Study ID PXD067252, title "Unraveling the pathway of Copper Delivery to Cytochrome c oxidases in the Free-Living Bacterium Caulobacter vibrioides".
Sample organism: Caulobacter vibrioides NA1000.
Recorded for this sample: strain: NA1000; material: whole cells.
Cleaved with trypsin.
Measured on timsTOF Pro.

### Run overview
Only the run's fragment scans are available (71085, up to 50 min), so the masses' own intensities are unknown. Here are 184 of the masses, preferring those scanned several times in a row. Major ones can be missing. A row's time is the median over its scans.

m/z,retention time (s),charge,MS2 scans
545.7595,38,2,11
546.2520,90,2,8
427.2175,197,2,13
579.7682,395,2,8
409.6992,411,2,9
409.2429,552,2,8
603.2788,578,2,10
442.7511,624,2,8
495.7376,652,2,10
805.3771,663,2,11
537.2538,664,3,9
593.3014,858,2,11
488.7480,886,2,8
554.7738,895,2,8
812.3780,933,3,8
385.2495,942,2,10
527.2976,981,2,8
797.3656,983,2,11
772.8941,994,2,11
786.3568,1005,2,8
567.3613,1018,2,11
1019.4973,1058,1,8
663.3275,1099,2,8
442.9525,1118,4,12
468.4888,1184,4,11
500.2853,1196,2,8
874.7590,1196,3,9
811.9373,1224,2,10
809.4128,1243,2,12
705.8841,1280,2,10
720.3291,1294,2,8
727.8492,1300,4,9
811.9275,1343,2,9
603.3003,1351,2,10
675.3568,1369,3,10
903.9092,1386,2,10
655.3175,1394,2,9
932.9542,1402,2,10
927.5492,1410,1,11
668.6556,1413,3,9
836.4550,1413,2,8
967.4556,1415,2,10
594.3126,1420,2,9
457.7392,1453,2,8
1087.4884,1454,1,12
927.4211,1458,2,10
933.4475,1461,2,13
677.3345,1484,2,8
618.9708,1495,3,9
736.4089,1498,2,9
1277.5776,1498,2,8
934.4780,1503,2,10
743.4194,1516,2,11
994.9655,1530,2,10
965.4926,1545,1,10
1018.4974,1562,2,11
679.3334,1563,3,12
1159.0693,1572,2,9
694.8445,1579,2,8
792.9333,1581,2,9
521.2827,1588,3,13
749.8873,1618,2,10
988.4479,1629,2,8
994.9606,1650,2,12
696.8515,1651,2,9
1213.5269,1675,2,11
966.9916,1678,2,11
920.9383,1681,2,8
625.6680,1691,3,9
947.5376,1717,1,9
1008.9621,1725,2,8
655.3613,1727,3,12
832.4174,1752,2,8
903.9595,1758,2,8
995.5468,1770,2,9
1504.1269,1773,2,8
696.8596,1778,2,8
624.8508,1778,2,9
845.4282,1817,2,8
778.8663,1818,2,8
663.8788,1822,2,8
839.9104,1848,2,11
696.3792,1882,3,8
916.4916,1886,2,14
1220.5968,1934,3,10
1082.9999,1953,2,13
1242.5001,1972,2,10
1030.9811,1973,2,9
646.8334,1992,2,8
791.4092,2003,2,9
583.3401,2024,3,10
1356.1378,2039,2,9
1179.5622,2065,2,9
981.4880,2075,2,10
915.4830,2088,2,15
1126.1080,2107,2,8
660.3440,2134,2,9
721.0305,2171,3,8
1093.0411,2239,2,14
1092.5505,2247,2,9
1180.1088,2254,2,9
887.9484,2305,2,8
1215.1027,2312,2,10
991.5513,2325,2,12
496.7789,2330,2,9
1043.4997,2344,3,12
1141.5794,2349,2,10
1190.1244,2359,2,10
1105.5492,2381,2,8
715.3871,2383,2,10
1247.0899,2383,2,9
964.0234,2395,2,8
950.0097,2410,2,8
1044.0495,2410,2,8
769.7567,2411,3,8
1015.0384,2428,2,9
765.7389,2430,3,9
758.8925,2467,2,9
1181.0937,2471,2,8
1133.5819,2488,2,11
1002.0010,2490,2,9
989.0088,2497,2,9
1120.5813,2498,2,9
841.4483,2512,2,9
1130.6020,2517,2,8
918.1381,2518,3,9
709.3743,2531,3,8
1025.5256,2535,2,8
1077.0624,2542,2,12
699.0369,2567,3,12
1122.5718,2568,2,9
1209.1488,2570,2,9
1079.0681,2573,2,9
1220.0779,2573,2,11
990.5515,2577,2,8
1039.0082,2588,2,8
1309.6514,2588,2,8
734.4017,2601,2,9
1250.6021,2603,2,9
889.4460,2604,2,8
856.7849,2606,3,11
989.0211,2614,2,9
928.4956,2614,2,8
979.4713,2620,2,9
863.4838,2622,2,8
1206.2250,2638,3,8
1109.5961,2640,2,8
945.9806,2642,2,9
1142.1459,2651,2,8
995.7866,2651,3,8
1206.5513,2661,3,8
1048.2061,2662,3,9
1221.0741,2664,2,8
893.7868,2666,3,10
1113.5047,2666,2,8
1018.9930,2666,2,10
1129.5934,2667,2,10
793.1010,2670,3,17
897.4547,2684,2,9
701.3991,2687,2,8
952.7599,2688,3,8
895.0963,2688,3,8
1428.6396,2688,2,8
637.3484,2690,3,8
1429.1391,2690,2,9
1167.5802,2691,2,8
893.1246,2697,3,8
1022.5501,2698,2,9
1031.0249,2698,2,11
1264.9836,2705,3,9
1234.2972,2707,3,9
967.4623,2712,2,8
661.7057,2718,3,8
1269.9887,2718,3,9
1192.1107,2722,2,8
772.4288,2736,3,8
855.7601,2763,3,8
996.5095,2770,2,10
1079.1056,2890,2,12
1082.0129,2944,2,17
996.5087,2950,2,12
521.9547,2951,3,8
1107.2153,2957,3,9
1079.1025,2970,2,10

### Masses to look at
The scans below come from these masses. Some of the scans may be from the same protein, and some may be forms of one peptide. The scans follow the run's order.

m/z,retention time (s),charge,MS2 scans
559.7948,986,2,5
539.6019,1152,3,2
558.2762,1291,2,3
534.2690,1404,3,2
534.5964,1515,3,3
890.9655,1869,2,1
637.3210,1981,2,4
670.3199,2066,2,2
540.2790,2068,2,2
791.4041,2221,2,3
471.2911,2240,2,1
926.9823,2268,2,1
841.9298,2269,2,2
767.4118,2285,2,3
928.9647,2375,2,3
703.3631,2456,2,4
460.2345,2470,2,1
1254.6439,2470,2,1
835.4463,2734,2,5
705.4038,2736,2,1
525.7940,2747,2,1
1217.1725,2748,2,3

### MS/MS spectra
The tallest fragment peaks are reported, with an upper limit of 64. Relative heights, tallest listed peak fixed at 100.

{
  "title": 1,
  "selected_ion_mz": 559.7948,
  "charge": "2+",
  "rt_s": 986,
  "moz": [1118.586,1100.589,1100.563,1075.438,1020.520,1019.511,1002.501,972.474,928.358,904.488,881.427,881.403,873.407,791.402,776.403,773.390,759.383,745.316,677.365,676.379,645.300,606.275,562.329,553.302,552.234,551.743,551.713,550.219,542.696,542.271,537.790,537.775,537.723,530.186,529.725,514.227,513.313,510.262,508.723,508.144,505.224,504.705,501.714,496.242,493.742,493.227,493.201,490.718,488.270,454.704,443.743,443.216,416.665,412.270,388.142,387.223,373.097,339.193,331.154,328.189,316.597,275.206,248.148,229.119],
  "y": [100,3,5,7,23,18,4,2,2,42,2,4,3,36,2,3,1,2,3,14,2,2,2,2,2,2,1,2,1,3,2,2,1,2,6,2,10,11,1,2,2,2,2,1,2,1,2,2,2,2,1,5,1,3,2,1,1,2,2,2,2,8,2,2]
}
Call: VDIDYTHKK
ID confidence: 99%
Source protein: Elongation factor G (fusA, B8H414)
Peak labels:
- internal DI, 229.12
- y2, 275.21
- b3, 328.19
- y3, 412.27
- b4, 443.22
- y7-H2O++, 443.74
- internal IDYT, 493.23
- y8++, 510.26
- y4, 513.31
- b5, 606.28
- y5, 676.38
- y6-H2O, 773.39
- y6, 791.40
- y7, 904.49
- b8, 972.47
- y8-NH3, 1002.50
- y8, 1019.51
- precursor, 1118.59

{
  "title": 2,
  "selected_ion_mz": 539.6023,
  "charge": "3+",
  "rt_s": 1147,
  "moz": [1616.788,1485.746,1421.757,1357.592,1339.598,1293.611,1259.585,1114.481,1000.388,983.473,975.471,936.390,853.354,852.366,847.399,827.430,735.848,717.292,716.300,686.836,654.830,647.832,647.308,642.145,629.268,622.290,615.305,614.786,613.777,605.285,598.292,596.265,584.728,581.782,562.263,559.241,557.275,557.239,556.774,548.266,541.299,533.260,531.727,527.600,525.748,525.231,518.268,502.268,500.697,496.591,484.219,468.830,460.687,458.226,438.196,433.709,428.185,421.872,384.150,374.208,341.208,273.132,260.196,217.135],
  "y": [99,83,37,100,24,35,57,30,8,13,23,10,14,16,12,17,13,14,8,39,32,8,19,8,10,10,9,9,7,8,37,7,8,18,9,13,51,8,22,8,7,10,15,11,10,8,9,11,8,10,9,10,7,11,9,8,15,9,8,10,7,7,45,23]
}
Call: MLLM[Oxidation]HSNNREDIK
ID confidence: 90%
Alternatives: M[Oxidation]LLMHSNNREDIK (10%)
Positional isomers that this scan does not fully resolve.
Source protein: Elongation factor G (fusA, B8H414)
Peak labels for the first candidate:
- a2, 217.14
- y2, 260.20
- internal LLM[Oxidation], 374.21
- y11+++, 458.23
- precursor-CH4SO+++, 518.27
- b9-H2O++, 548.27
- y9++, 556.77
- b9++, 557.28
- y11++, 686.84
- b12++, 735.85
- y8, 975.47
- y10, 1259.59
- b11-H2O, 1339.60
- b11, 1357.59
- y12-CH4SO, 1421.76
- y12, 1485.75
- precursor, 1616.79

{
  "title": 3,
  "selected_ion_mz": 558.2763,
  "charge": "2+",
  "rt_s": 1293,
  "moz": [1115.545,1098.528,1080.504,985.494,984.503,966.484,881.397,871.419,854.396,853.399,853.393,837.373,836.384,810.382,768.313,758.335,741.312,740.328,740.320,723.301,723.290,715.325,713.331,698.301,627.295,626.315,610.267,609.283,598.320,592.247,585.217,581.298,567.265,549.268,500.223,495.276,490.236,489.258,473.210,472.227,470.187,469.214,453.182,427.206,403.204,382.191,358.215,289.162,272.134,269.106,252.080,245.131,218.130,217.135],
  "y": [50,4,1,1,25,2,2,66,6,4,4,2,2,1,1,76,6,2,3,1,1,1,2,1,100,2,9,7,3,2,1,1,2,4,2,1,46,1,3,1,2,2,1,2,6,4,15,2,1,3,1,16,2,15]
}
Call: MLLMHSNNR
ID confidence: 99%
Source protein: Elongation factor G (fusA, B8H414)
Peak labels:
- a2, 217.14
- b2, 245.13
- internal MH, 269.11
- y2-NH3, 272.13
- y2, 289.16
- b3, 358.22
- internal LMH, 382.19
- y3, 403.20
- y7-H2O++, 427.21
- internal HSNN, 453.18
- y4-H2O, 472.23
- y4-NH3, 473.21
- b4, 489.26
- y4, 490.24
- internal LLMH, 495.28
- precursor-H2O++, 549.27
- a5, 598.32
- y5-H2O, 609.28
- y5-NH3, 610.27
- b5, 626.32
- y5, 627.30
- y6-H2O, 740.33
- y6-NH3, 741.31
- y6, 758.34
- y7-NH3, 854.40
- y7, 871.42
- y8-H2O, 966.48
- y8, 984.50
- precursor, 1115.55

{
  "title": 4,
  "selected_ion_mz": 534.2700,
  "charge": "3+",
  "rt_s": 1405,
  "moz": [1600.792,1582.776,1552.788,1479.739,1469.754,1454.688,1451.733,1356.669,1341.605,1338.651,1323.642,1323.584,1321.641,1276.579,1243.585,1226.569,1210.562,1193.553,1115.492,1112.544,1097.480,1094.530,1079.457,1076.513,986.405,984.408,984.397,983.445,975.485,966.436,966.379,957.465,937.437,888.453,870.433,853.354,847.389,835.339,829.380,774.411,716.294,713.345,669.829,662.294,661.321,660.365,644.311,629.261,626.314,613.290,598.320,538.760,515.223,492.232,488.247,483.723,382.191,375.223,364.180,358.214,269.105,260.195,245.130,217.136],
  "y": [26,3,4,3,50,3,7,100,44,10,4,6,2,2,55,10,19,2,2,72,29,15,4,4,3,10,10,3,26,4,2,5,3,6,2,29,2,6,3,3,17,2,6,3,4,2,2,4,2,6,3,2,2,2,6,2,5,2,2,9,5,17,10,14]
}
Compared with scan 2, this peptide measures about 16.00 Da lighter. Recurring here: that scan's y2 and y8. Shifted by that mass: that scan's b11 to 1341.61, y10 to 1243.59, y12 to 1469.75.
Call: MLLMHSNNREDIK
ID confidence: 99%
Source protein: Elongation factor G (fusA, B8H414)
Peak labels:
- a2, 217.14
- b2, 245.13
- y2, 260.20
- internal MH, 269.11
- b3, 358.21
- y3, 375.22
- internal LMH, 382.19
- y8++, 488.25
- internal NRED, 515.22
- a5, 598.32
- y10-H2O++, 613.29
- b5, 626.31
- y5, 660.37
- b11-H2O++, 662.29
- y11-H2O++, 669.83
- b6, 713.35
- y6, 774.41
- y7-H2O, 870.43
- y7, 888.45
- y8-H2O, 957.47
- y8, 975.49
- y9-H2O, 1094.53
- y9, 1112.54
- b10, 1226.57
- y10, 1243.59
- b11-H2O, 1323.58
- y11-H2O, 1338.65
- b11, 1341.61
- y11, 1356.67
- y12-H2O, 1451.73
- b12, 1454.69
- y12, 1469.75
- precursor, 1600.79

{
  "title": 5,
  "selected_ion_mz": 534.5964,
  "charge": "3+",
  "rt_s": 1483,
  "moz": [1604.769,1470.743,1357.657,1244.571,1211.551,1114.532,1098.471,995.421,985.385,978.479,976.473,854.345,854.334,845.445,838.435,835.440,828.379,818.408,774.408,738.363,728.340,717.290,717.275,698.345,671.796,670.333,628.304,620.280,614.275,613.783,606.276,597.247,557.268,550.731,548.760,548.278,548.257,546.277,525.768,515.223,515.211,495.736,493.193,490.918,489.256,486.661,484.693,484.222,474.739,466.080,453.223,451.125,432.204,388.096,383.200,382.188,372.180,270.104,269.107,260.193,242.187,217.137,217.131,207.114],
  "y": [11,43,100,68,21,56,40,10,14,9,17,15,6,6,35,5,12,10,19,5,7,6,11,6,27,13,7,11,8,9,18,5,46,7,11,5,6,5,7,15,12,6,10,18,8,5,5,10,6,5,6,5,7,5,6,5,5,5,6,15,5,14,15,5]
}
Relative to scan 4, this peptide measures about 0.98 Da heavier. Shared peaks include that scan's y2 and y6. Moved by the same mass: scan 4's y8 to 976.47, y10 to 1244.57, y11 to 1357.66, y12 to 1470.74.
Call: MLLMHSN[Deamidated]NREDIK
ID confidence: 98%
Source protein: Elongation factor G (fusA, B8H414)
Peak labels:
- a2, 217.14
- y2-H2O, 242.19
- y2, 260.19
- internal MH, 269.11
- y11+++, 453.22
- b4, 489.26
- y12+++, 490.92
- internal N[Deamidated]NRE, 515.22
- y9-H2O++, 548.26
- y9-NH3++, 548.76
- y9++, 557.27
- y10-H2O++, 613.78
- b10++, 614.28
- y11-H2O++, 670.33
- b11++, 671.80
- b12++, 728.34
- y6, 774.41
- b7, 828.38
- y8, 976.47
- y10, 1244.57
- y11, 1357.66
- y12, 1470.74

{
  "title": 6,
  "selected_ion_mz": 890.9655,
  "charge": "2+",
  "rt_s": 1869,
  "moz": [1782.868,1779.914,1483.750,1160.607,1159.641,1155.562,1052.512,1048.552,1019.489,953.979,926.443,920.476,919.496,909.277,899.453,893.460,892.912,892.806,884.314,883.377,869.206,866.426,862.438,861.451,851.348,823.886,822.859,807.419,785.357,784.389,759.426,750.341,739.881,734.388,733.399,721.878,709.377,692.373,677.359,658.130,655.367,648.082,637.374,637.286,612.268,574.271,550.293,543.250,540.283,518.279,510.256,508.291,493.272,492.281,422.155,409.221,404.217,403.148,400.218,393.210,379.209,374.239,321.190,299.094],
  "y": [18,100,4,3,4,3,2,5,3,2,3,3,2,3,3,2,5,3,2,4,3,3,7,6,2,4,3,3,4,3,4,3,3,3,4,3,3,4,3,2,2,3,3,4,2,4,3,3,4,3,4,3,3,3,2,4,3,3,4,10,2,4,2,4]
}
Call: TYKVEAN[Deamidated]IGAPQVAYR
ID confidence: 55%
Alternatives: TYKVEANIGAPQ[Deamidated]VAYR (15%)
Positional isomers that this scan does not fully resolve.
Source protein: Elongation factor G (fusA, B8H414), if the peptide is right
Peak labels for the first candidate:
- b3, 393.21
- y3, 409.22
- b4, 492.28
- y4, 508.29
- b6, 692.37
- y6, 733.40
- y8, 861.45
- b8, 920.48
- y11, 1160.61

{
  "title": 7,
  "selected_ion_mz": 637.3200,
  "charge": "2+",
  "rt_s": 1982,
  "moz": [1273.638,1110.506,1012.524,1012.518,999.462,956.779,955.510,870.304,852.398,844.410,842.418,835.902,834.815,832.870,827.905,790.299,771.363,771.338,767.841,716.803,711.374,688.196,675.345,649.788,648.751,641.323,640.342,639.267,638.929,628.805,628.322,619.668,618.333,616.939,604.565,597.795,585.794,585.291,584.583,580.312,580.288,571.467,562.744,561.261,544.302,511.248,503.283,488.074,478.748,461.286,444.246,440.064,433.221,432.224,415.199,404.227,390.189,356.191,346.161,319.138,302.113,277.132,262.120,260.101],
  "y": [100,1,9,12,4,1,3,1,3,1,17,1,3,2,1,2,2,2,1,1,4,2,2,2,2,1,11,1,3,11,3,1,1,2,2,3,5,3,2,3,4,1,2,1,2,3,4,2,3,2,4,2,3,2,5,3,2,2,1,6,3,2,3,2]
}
Call: NFGIMAHIDAGK
ID confidence: 99%
Source protein: Elongation factor G (fusA, B8H414)
Peak labels:
- b2, 262.12
- b3-NH3, 302.11
- b3, 319.14
- y7++, 356.19
- a4, 404.23
- b4-NH3, 415.20
- b4, 432.22
- y5, 503.28
- precursor-H2O++, 628.32
- precursor-NH3++, 628.81
- y6, 640.34
- y7, 711.37
- b7, 771.36
- y8, 842.42
- y9, 955.51
- b9, 999.46
- y10, 1012.52
- b11-NH3, 1110.51
- precursor, 1273.64

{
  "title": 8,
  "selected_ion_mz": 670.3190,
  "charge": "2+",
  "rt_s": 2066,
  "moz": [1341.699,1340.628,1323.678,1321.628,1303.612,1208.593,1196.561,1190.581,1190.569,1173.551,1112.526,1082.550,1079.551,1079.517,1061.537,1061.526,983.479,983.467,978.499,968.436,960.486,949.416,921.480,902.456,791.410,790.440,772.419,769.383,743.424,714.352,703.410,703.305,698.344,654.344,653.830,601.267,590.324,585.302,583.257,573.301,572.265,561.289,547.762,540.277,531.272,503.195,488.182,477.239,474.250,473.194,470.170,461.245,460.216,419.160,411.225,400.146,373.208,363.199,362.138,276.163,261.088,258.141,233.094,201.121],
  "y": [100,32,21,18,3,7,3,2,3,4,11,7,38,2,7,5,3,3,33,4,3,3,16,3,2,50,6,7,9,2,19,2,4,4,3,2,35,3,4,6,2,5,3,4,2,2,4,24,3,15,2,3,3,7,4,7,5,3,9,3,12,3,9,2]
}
Call: METGMSLLNSTR
ID confidence: 99%
Source protein: Elongation factor G (fusA, B8H414)
Peak labels:
- internal SL, 201.12
- a2, 233.09
- b2, 261.09
- y2, 276.16
- b3, 362.14
- y3, 363.20
- b4, 419.16
- y4-NH3, 460.22
- y8++, 461.25
- y4, 477.24
- y10-H2O++, 531.27
- y10++, 540.28
- y5-NH3, 573.30
- y5, 590.32
- y6, 703.41
- y7, 790.44
- y8, 921.48
- y9-H2O, 960.49
- y9, 978.50
- y10-H2O, 1061.54
- y10, 1079.55
- y11-H2O, 1190.58
- y11, 1208.59

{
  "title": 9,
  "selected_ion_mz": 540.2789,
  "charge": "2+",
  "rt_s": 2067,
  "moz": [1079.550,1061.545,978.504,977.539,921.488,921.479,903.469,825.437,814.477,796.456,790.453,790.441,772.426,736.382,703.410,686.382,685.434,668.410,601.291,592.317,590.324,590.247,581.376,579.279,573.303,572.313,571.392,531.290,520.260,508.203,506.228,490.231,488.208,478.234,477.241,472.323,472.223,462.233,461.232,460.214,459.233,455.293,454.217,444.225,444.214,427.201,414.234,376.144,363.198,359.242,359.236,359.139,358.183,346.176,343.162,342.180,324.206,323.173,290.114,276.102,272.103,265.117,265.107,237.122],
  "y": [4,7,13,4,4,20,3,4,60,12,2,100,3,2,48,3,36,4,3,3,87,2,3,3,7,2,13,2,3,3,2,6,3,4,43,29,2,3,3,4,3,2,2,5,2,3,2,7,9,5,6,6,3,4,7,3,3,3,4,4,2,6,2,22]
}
Against scan 8, this peptide measures about 260.08 Da lighter. Shared peaks include scan 8's y3, y4, y5, y6, y7, y8 and y9.
Call: TGMSLLNSTR
ID confidence: 99%
Source protein: Elongation factor G (fusA, B8H414)
Peak labels:
- b3-H2O, 272.10
- internal GMS, 276.10
- b3, 290.11
- b4-H2O, 359.14
- y3, 363.20
- y4-H2O, 459.23
- y4-NH3, 460.21
- a5, 462.23
- b5-H2O, 472.22
- y4, 477.24
- b5, 490.23
- y5-H2O, 572.31
- y5-NH3, 573.30
- y5, 590.32
- y6-NH3, 686.38
- y6, 703.41
- y7-H2O, 772.43
- y7, 790.44
- y8-H2O, 903.47
- y8, 921.48
- y9, 978.50
- precursor, 1079.55

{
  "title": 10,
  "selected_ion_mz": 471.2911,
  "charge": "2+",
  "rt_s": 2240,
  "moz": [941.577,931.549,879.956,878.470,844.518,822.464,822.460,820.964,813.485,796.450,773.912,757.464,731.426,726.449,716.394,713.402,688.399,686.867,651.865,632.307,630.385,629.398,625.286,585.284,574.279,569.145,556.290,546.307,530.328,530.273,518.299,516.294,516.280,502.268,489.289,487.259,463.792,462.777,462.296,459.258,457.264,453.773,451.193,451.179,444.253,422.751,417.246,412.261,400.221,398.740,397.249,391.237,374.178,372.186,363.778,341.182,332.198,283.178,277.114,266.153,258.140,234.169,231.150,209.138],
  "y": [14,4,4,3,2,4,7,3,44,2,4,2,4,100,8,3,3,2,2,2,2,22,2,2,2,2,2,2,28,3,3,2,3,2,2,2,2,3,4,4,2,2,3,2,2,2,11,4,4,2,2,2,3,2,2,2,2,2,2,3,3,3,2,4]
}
Call: KSPVILER
ID confidence: 99%
Source protein: Elongation factor G (fusA, B8H414)
Peak labels:
- y3-NH3, 400.22
- b4, 412.26
- y3, 417.25
- precursor-NH3++, 462.78
- y4, 530.33
- y5, 629.40
- y6, 726.45
- y7-NH3, 796.45
- y7, 813.49
- precursor, 941.58

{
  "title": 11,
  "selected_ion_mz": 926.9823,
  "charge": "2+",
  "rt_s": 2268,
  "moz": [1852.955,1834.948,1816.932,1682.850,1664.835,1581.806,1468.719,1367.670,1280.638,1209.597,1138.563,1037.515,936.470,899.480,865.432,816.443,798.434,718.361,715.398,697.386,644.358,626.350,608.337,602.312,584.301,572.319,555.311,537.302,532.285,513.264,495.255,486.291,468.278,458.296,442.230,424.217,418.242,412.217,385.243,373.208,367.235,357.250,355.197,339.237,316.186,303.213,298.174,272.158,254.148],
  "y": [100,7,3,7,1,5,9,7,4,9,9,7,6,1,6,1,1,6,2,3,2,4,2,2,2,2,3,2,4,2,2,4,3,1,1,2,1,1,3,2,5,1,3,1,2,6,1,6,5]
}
Call: GITITSAATTAFWNDKR
ID confidence: 99%
Source protein: Elongation factor G (fusA, B8H414)
Peak labels:
- b3-H2O, 254.15
- b3, 272.16
- internal TIT-H2O, 298.17
- y2, 303.21
- internal TIT, 316.19
- a4, 357.25
- b4-H2O, 367.24
- internal ITSA, 373.21
- b4, 385.24
- y3, 418.24
- a5, 458.30
- b5-H2O, 468.28
- b5, 486.29
- y4, 532.29
- b6-H2O, 555.31
- b7-H2O, 626.35
- b7, 644.36
- b8-H2O, 697.39
- b8, 715.40
- y5, 718.36
- b9-H2O, 798.43
- b9, 816.44
- y6, 865.43
- b10-H2O, 899.48
- y7, 936.47
- y8, 1037.52
- y9, 1138.56
- y10, 1209.60
- y11, 1280.64
- y12, 1367.67
- y13, 1468.72
- y14, 1581.81
- y15-H2O, 1664.84
- y15, 1682.85
- precursor, 1852.96

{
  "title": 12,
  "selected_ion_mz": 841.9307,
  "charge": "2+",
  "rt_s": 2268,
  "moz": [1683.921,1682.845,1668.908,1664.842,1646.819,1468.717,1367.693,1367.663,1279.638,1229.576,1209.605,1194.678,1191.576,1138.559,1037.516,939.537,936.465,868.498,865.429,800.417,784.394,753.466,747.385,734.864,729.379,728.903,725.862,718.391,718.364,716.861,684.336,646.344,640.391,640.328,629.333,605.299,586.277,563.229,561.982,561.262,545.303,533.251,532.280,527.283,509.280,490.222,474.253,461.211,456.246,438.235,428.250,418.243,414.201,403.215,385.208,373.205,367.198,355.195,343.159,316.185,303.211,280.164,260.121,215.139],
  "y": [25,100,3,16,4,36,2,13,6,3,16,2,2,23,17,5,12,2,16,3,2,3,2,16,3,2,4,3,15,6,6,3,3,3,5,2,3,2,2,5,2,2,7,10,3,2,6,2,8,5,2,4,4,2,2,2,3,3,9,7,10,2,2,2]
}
Relative to scan 11, this peptide measures about 170.10 Da lighter. Recurring here: that scan's y5, y6, y7, y8, y9, y10, y12 and y13. Moved by the same mass: scan 11's b4 to 215.14 (b2 here), b5 to 316.19 (b3 here), b7 to 474.25 (b5 here), b8 to 545.30 (b6 here), b9 to 646.34 (b7 here).
Call: TITSAATTAFWNDKR
ID confidence: 99%
Source protein: Elongation factor G (fusA, B8H414)
Peak labels:
- b2, 215.14
- internal TSA, 260.12
- y2, 303.21
- b3, 316.19
- internal ITSA, 373.21
- b4-H2O, 385.21
- b4, 403.22
- y3, 418.24
- b5-H2O, 456.25
- b5, 474.25
- b6-H2O, 527.28
- y4, 532.28
- b6, 545.30
- y9-NH3++, 561.26
- y10++, 605.30
- b7, 646.34
- y12++, 684.34
- y5, 718.36
- y13-H2O++, 725.86
- b8-H2O, 729.38
- y13++, 734.86
- b8, 747.39
- b9-H2O, 800.42
- y6, 865.43
- y7, 936.47
- y8, 1037.52
- y9, 1138.56
- y10-H2O, 1191.58
- y10, 1209.61
- y12, 1367.66
- y13, 1468.72
- precursor, 1682.85

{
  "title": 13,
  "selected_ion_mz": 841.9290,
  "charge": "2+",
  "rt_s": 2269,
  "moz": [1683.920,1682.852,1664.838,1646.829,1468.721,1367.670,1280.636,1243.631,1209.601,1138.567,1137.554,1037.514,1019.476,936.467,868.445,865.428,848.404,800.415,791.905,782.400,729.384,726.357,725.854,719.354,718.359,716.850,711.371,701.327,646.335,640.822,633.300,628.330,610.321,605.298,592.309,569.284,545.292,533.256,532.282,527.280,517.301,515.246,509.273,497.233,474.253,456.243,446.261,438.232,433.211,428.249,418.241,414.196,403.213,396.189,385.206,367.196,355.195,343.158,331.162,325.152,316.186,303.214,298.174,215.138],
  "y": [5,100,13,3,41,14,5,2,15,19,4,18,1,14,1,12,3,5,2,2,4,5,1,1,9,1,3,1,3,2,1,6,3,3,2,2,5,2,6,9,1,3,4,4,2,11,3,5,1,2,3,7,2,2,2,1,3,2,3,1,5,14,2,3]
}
The same precursor as scan 12 and at about the same time. Recurring here: that scan's y6, y7, y8, y9, y10, y10++, y12 and y13.
Call: TITSAATTAFWNDKR
ID confidence: 99%
Source protein: Elongation factor G (fusA, B8H414)
Peak labels:
- b2, 215.14
- b3-H2O, 298.17
- y2, 303.21
- b3, 316.19
- internal TSAA, 331.16
- b4-H2O, 385.21
- b4, 403.21
- y3, 418.24
- a5, 446.26
- b5-H2O, 456.24
- b5, 474.25
- a6, 517.30
- b6-H2O, 527.28
- y4, 532.28
- b6, 545.29
- y10++, 605.30
- b7-H2O, 628.33
- y11++, 640.82
- b7, 646.34
- y5-NH3, 701.33
- y5, 718.36
- y13-H2O++, 725.85
- b8-H2O, 729.38
- y14-H2O++, 782.40
- b9-H2O, 800.42
- y6-NH3, 848.40
- y6, 865.43
- y7, 936.47
- y8, 1037.51
- y9, 1138.57
- y10, 1209.60
- y11, 1280.64
- y12, 1367.67
- y13, 1468.72
- precursor, 1682.85

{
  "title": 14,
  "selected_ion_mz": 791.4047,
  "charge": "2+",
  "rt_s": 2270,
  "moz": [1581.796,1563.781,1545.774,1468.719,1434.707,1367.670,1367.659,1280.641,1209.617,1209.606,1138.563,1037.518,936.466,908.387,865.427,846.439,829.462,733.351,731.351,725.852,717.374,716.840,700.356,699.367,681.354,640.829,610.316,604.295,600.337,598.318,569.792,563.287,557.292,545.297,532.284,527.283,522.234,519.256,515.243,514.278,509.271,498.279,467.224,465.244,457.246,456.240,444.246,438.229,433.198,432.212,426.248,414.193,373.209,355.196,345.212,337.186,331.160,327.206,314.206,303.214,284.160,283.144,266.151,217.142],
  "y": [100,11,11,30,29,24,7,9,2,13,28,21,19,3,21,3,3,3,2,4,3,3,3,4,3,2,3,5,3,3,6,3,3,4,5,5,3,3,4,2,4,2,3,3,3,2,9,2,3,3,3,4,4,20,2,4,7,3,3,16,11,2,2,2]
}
Against scan 13, the neutral mass is about 101.05 Da lighter. Shared peaks include scan 13's y7, y8, y9, y10, y11, y11++, y12 and y13. Shifted by that mass: that scan's b5 to 373.21 (b4 here), b6 to 444.25 (b5 here), b7 to 545.30 (b6 here).
Call: ITSAATTAFWNDKR
ID confidence: 99%
Source protein: Elongation factor G (fusA, B8H414)
Peak labels:
- b3-H2O, 284.16
- y2, 303.21
- internal TSAA, 331.16
- a4, 345.21
- b4-H2O, 355.20
- b4, 373.21
- b5, 444.25
- y4-H2O, 514.28
- y8++, 519.26
- b6-H2O, 527.28
- y4, 532.28
- b6, 545.30
- y9++, 569.79
- y11++, 640.83
- b8-H2O, 699.37
- y5-H2O, 700.36
- b8, 717.37
- y13-H2O++, 725.85
- b9-H2O, 846.44
- y6, 865.43
- y7, 936.47
- y8, 1037.52
- y9, 1138.56
- y10, 1209.61
- y11, 1280.64
- y12, 1367.67
- y13, 1468.72
- precursor, 1581.80

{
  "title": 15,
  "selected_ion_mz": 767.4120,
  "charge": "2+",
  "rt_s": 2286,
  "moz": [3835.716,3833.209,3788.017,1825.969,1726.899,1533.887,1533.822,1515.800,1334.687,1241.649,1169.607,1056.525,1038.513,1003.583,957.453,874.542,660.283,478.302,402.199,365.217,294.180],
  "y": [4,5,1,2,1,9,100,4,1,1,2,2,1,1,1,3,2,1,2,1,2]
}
Call: KASDEEPLSVLAFK
ID confidence: 90%
Source protein: Elongation factor G (fusA, B8H414)
Peak labels:
- y2, 294.18
- y3, 365.22
- b4, 402.20
- y4, 478.30
- b6, 660.28
- y8, 874.54
- b9, 957.45
- y9, 1003.58
- b10-H2O, 1038.51
- b10, 1056.53
- b11, 1169.61
- y12, 1334.69
- precursor, 1533.82

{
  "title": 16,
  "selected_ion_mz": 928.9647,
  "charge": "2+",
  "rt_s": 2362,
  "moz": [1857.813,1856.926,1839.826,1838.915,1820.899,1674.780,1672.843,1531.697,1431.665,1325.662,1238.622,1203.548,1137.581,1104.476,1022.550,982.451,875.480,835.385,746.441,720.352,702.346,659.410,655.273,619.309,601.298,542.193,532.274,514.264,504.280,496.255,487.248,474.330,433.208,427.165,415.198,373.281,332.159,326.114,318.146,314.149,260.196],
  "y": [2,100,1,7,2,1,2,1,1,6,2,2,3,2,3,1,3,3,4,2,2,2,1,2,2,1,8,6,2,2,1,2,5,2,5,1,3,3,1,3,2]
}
Call: PSFTVSTDFESGQTILK
ID confidence: 99%
Source protein: Elongation factor G (fusA, B8H414)
Peak labels:
- y2, 260.20
- b3-H2O, 314.15
- b3, 332.16
- y3, 373.28
- b4-H2O, 415.20
- b4, 433.21
- y4, 474.33
- a5, 504.28
- b5-H2O, 514.26
- b5, 532.27
- b6-H2O, 601.30
- b6, 619.31
- y6, 659.41
- b7-H2O, 702.35
- b7, 720.35
- y7, 746.44
- b8, 835.39
- y8, 875.48
- b9, 982.45
- y9, 1022.55
- y10, 1137.58
- y11, 1238.62
- y12, 1325.66
- y15, 1672.84
- precursor, 1856.93

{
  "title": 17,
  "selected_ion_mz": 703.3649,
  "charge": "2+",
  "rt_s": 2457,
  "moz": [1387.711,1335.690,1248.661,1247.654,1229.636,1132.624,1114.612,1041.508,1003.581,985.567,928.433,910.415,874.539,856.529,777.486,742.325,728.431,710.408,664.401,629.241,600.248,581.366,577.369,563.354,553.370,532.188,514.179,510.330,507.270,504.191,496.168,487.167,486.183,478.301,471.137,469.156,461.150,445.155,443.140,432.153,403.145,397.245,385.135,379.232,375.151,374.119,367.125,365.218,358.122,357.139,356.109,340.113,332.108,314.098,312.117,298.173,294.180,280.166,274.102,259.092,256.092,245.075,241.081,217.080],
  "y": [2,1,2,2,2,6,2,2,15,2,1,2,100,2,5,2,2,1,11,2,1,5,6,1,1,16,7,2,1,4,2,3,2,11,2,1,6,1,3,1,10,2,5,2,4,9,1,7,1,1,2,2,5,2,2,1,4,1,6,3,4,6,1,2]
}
Compared with scan 15, the neutral mass is about 128.09 Da lighter. Shared peaks include that scan's y2, y3, y4, y8 and y9. Shifted by that mass: scan 15's b4 to 274.10 (b3 here), b6 to 532.19 (b5 here), b10 to 928.43 (b9 here), b11 to 1041.51 (b10 here).
Call: ASDEEPLSVLAFK
ID confidence: 99%
Source protein: Elongation factor G (fusA, B8H414)
Peak labels:
- internal DE-CO, 217.08
- internal EE-H2O, 241.08
- internal DE, 245.08
- b3-H2O, 256.09
- internal EE, 259.09
- b3, 274.10
- internal PLS-H2O, 280.17
- y2, 294.18
- internal PLS, 298.17
- internal SDE-H2O, 314.10
- internal SDE, 332.11
- internal DEE-H2O, 356.11
- y3, 365.22
- internal DEE, 374.12
- a4, 375.15
- b4-H2O, 385.14
- internal PLSV, 397.25
- b4, 403.15
- internal SDEE, 461.15
- y4, 478.30
- a5, 504.19
- internal PLSVL, 510.33
- b5-H2O, 514.18
- b5, 532.19
- y5, 577.37
- internal PLSVLA, 581.37
- b6, 629.24
- y6, 664.40
- b7, 742.33
- y7, 777.49
- y8-H2O, 856.53
- y8, 874.54
- b9-H2O, 910.42
- b9, 928.43
- y9-H2O, 985.57
- y9, 1003.58
- b10, 1041.51
- y10-H2O, 1114.61
- y10, 1132.62
- y11-H2O, 1229.64
- y11, 1247.65
- y11 iso1, 1248.66

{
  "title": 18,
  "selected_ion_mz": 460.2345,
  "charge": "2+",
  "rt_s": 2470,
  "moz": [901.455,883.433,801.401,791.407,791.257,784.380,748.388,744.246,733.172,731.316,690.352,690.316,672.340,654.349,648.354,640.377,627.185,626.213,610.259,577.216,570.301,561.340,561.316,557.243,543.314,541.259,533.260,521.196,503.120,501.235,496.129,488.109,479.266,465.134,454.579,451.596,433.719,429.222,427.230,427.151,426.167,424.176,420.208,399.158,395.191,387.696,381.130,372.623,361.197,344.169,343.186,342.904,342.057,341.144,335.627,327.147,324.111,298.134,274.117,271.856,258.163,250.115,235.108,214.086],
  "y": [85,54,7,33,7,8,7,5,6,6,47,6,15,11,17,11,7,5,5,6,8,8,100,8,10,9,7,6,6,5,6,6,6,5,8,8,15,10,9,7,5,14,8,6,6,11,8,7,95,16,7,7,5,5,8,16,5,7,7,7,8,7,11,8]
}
Call: QTETVWR
ID confidence: 95%
Source protein: Elongation factor G (fusA, B8H414)
Peak labels:
- b3-H2O, 341.14
- y2-H2O, 343.19
- y2-NH3, 344.17
- y2, 361.20
- y6-NH3++, 387.70
- b5-H2O, 541.26
- y4-H2O, 543.31
- y4, 561.32
- y5-H2O, 672.34
- y5, 690.35
- y6, 791.41

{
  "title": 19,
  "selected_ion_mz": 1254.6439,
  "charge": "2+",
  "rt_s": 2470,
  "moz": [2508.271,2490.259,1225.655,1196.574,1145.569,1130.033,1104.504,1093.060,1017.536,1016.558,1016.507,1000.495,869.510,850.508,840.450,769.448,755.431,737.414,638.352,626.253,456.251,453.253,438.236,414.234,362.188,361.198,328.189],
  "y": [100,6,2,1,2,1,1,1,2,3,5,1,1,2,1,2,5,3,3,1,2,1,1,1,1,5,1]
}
Call: no confident match

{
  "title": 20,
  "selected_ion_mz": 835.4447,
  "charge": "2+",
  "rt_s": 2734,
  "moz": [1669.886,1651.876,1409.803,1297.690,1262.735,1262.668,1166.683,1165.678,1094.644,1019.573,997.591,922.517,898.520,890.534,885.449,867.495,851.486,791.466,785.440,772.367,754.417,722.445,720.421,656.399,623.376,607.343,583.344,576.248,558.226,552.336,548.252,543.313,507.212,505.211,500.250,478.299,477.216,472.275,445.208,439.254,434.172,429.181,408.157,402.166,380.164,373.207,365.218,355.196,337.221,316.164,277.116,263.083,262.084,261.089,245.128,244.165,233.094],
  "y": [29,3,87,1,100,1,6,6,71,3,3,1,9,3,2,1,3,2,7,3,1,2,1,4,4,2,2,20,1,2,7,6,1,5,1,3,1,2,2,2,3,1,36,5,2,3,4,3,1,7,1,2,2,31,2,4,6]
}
Call: MEFPAPVIEIAVEPK
ID confidence: 99%
Source protein: Elongation factor G (fusA, B8H414)
Peak labels:
- a2, 233.09
- y2, 244.17
- internal FP, 245.13
- b2, 261.09
- internal EF, 277.12
- internal FPA, 316.16
- y3-H2O, 355.20
- internal PAPV, 365.22
- y3, 373.21
- a3, 380.16
- b3, 408.16
- internal PVIE, 439.25
- internal EFPA, 445.21
- y4, 472.28
- a4, 477.22
- internal PAPVI, 478.30
- b4, 505.21
- y5, 543.31
- a5, 548.25
- internal PVIEI, 552.34
- b5, 576.25
- y11++, 583.34
- internal PAPVIE, 607.34
- internal PVIEIA, 623.38
- y6, 656.40
- b7, 772.37
- y7, 785.44
- b8, 885.45
- y8, 898.52
- y9, 997.59
- y10, 1094.64
- y11, 1165.68
- y11 iso1, 1166.68
- y12, 1262.74
- b12, 1297.69
- y13, 1409.80
- precursor, 1669.89

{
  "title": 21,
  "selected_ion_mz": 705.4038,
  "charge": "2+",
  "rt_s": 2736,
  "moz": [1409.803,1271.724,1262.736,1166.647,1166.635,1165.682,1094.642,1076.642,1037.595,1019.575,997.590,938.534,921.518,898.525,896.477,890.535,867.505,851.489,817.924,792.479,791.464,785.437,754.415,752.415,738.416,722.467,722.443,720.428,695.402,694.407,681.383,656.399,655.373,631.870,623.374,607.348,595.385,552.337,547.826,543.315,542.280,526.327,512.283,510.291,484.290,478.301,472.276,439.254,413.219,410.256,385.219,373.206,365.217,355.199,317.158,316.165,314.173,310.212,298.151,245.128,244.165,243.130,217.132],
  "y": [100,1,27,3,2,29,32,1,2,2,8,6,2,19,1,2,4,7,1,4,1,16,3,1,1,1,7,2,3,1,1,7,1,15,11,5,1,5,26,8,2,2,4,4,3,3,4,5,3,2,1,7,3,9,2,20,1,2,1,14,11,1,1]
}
Relative to scan 20, this peptide measures about 260.08 Da lighter. Shared peaks include scan 20's y5, y6, y7, y8, y9, y10, y11 and y12. Shifted by that mass: that scan's b4 to 245.13 (b2 here), b5 to 316.17 (b3 here), b7 to 512.28 (b5 here), b12 to 1037.60 (b10 here).
Call: FPAPVIEIAVEPK
ID confidence: 99%
Source protein: Elongation factor G (fusA, B8H414)
Peak labels:
- a2, 217.13
- y2, 244.17
- b2, 245.13
- b3-H2O, 298.15
- internal PVI, 310.21
- internal EIA, 314.17
- b3, 316.17
- y3-H2O, 355.20
- internal PAPV, 365.22
- y3, 373.21
- b4, 413.22
- internal PVIE, 439.25
- y4, 472.28
- internal PAPVI, 478.30
- a5, 484.29
- b5, 512.28
- y5, 543.32
- y10++, 547.83
- internal PVIEI, 552.34
- internal PAPVIE, 607.35
- internal PVIEIA, 623.37
- y12++, 631.87
- y6, 656.40
- b7, 754.42
- y7, 785.44
- b8, 867.51
- y8, 898.53
- b9, 938.53
- y9, 997.59
- b10, 1037.60
- y10-H2O, 1076.64
- y10, 1094.64
- y11, 1165.68
- b11, 1166.65
- y12, 1262.74
- precursor, 1409.80

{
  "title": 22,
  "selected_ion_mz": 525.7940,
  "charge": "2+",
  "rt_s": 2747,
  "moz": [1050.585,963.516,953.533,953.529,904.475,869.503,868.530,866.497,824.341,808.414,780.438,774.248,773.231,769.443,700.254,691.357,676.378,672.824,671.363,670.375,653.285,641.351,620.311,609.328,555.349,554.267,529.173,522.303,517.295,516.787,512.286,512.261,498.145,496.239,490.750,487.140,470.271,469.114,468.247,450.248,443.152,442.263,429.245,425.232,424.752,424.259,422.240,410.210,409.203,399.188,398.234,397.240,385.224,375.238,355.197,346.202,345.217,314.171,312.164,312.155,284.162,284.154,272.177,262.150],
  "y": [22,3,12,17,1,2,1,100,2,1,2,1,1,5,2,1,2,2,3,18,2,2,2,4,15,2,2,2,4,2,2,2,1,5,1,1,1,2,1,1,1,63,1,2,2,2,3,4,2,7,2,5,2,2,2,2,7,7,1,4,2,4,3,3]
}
Call: PSPVDIPPTK
ID confidence: 99%
Source protein: Elongation factor G (fusA, B8H414)
Peak labels:
- internal SPV, 284.16
- internal PVD, 312.16
- y7++, 385.22
- internal SPVD, 399.19
- y4-H2O, 424.26
- y4, 442.26
- a5, 468.25
- b5, 496.24
- precursor-H2O++, 516.79
- y5, 555.35
- b6, 609.33
- y6, 670.38
- y7, 769.44
- y8, 866.50
- b9, 904.48
- y9, 953.53
- precursor, 1050.59

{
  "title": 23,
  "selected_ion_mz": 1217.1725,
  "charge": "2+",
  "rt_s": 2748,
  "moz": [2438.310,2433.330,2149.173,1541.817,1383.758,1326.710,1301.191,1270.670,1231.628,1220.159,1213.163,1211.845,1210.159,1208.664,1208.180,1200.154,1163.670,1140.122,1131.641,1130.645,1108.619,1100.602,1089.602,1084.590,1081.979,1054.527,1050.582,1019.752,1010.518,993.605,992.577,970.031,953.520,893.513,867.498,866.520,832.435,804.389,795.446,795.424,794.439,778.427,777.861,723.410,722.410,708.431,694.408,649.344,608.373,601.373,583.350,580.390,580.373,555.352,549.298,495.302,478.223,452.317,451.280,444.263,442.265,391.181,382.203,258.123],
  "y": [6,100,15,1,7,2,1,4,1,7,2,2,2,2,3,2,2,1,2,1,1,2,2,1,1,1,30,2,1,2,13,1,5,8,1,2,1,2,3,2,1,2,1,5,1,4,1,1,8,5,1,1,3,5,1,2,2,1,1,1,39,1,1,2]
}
Against scan 22, the neutral mass is about 1382.76 Da heavier. The peaks in common include that scan's y4, y5 and y9.
Call: GVQPLLDAVVDYLPSPVDIPPTK
ID confidence: 99%
Source protein: Elongation factor G (fusA, B8H414)
Peak labels:
- b4, 382.20
- y4, 442.27
- b5, 495.30
- y5, 555.35
- b6, 608.37
- b7, 723.41
- b8, 794.44
- b9, 893.51
- y9, 953.52
- y18++, 970.03
- b10, 992.58
- y10, 1050.58
- b11-H2O, 1089.60
- y11, 1163.67
- precursor-H2O++, 1208.18
- precursor-NH3++, 1208.66
- b12, 1270.67
- y12, 1326.71
- b13, 1383.76
- y20, 2149.17
- precursor, 2433.33

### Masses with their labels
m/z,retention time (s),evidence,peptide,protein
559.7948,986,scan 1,VDIDYTHKK,fusA
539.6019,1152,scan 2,MLLM[Oxidation]HSNNREDIK (site uncertain),fusA
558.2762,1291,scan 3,MLLMHSNNR,fusA
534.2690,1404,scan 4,MLLMHSNNREDIK,fusA
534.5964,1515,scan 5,MLLMHSN[Deamidated]NREDIK,fusA
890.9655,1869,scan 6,TYKVEAN[Deamidated]IGAPQVAYR (uncertain),"fusA, if the peptide is right"
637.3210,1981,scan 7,NFGIMAHIDAGK,fusA
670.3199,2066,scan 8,METGMSLLNSTR,fusA
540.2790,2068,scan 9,TGMSLLNSTR,fusA
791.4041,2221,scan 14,ITSAATTAFWNDKR,fusA
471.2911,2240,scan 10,KSPVILER,fusA
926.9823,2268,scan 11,GITITSAATTAFWNDKR,fusA
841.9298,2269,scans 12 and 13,TITSAATTAFWNDKR,fusA
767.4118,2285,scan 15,KASDEEPLSVLAFK,fusA
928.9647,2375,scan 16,PSFTVSTDFESGQTILK,fusA
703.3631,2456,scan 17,ASDEEPLSVLAFK,fusA
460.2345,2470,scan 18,QTETVWR,fusA
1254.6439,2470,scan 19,unknown,-
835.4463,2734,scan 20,MEFPAPVIEIAVEPK,fusA
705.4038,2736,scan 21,FPAPVIEIAVEPK,fusA
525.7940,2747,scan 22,PSPVDIPPTK,fusA
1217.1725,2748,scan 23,GVQPLLDAVVDYLPSPVDIPPTK,fusA

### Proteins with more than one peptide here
- Scans 1, 2, 3, 4, 5, 7, 8, 9, 10, 11, 12, 13, 14, 15, 16, 17, 18, 20, 21, 22 and 23: 18 peptides of Elongation factor G (fusA, B8H414). These scans cover residues 12-23, 60-76, 115-121, 267-289, 302-315, 335-346, 355-367, 394-416, 436-452 and 491-499 of its 692 residues. Scan 6 may belong here too.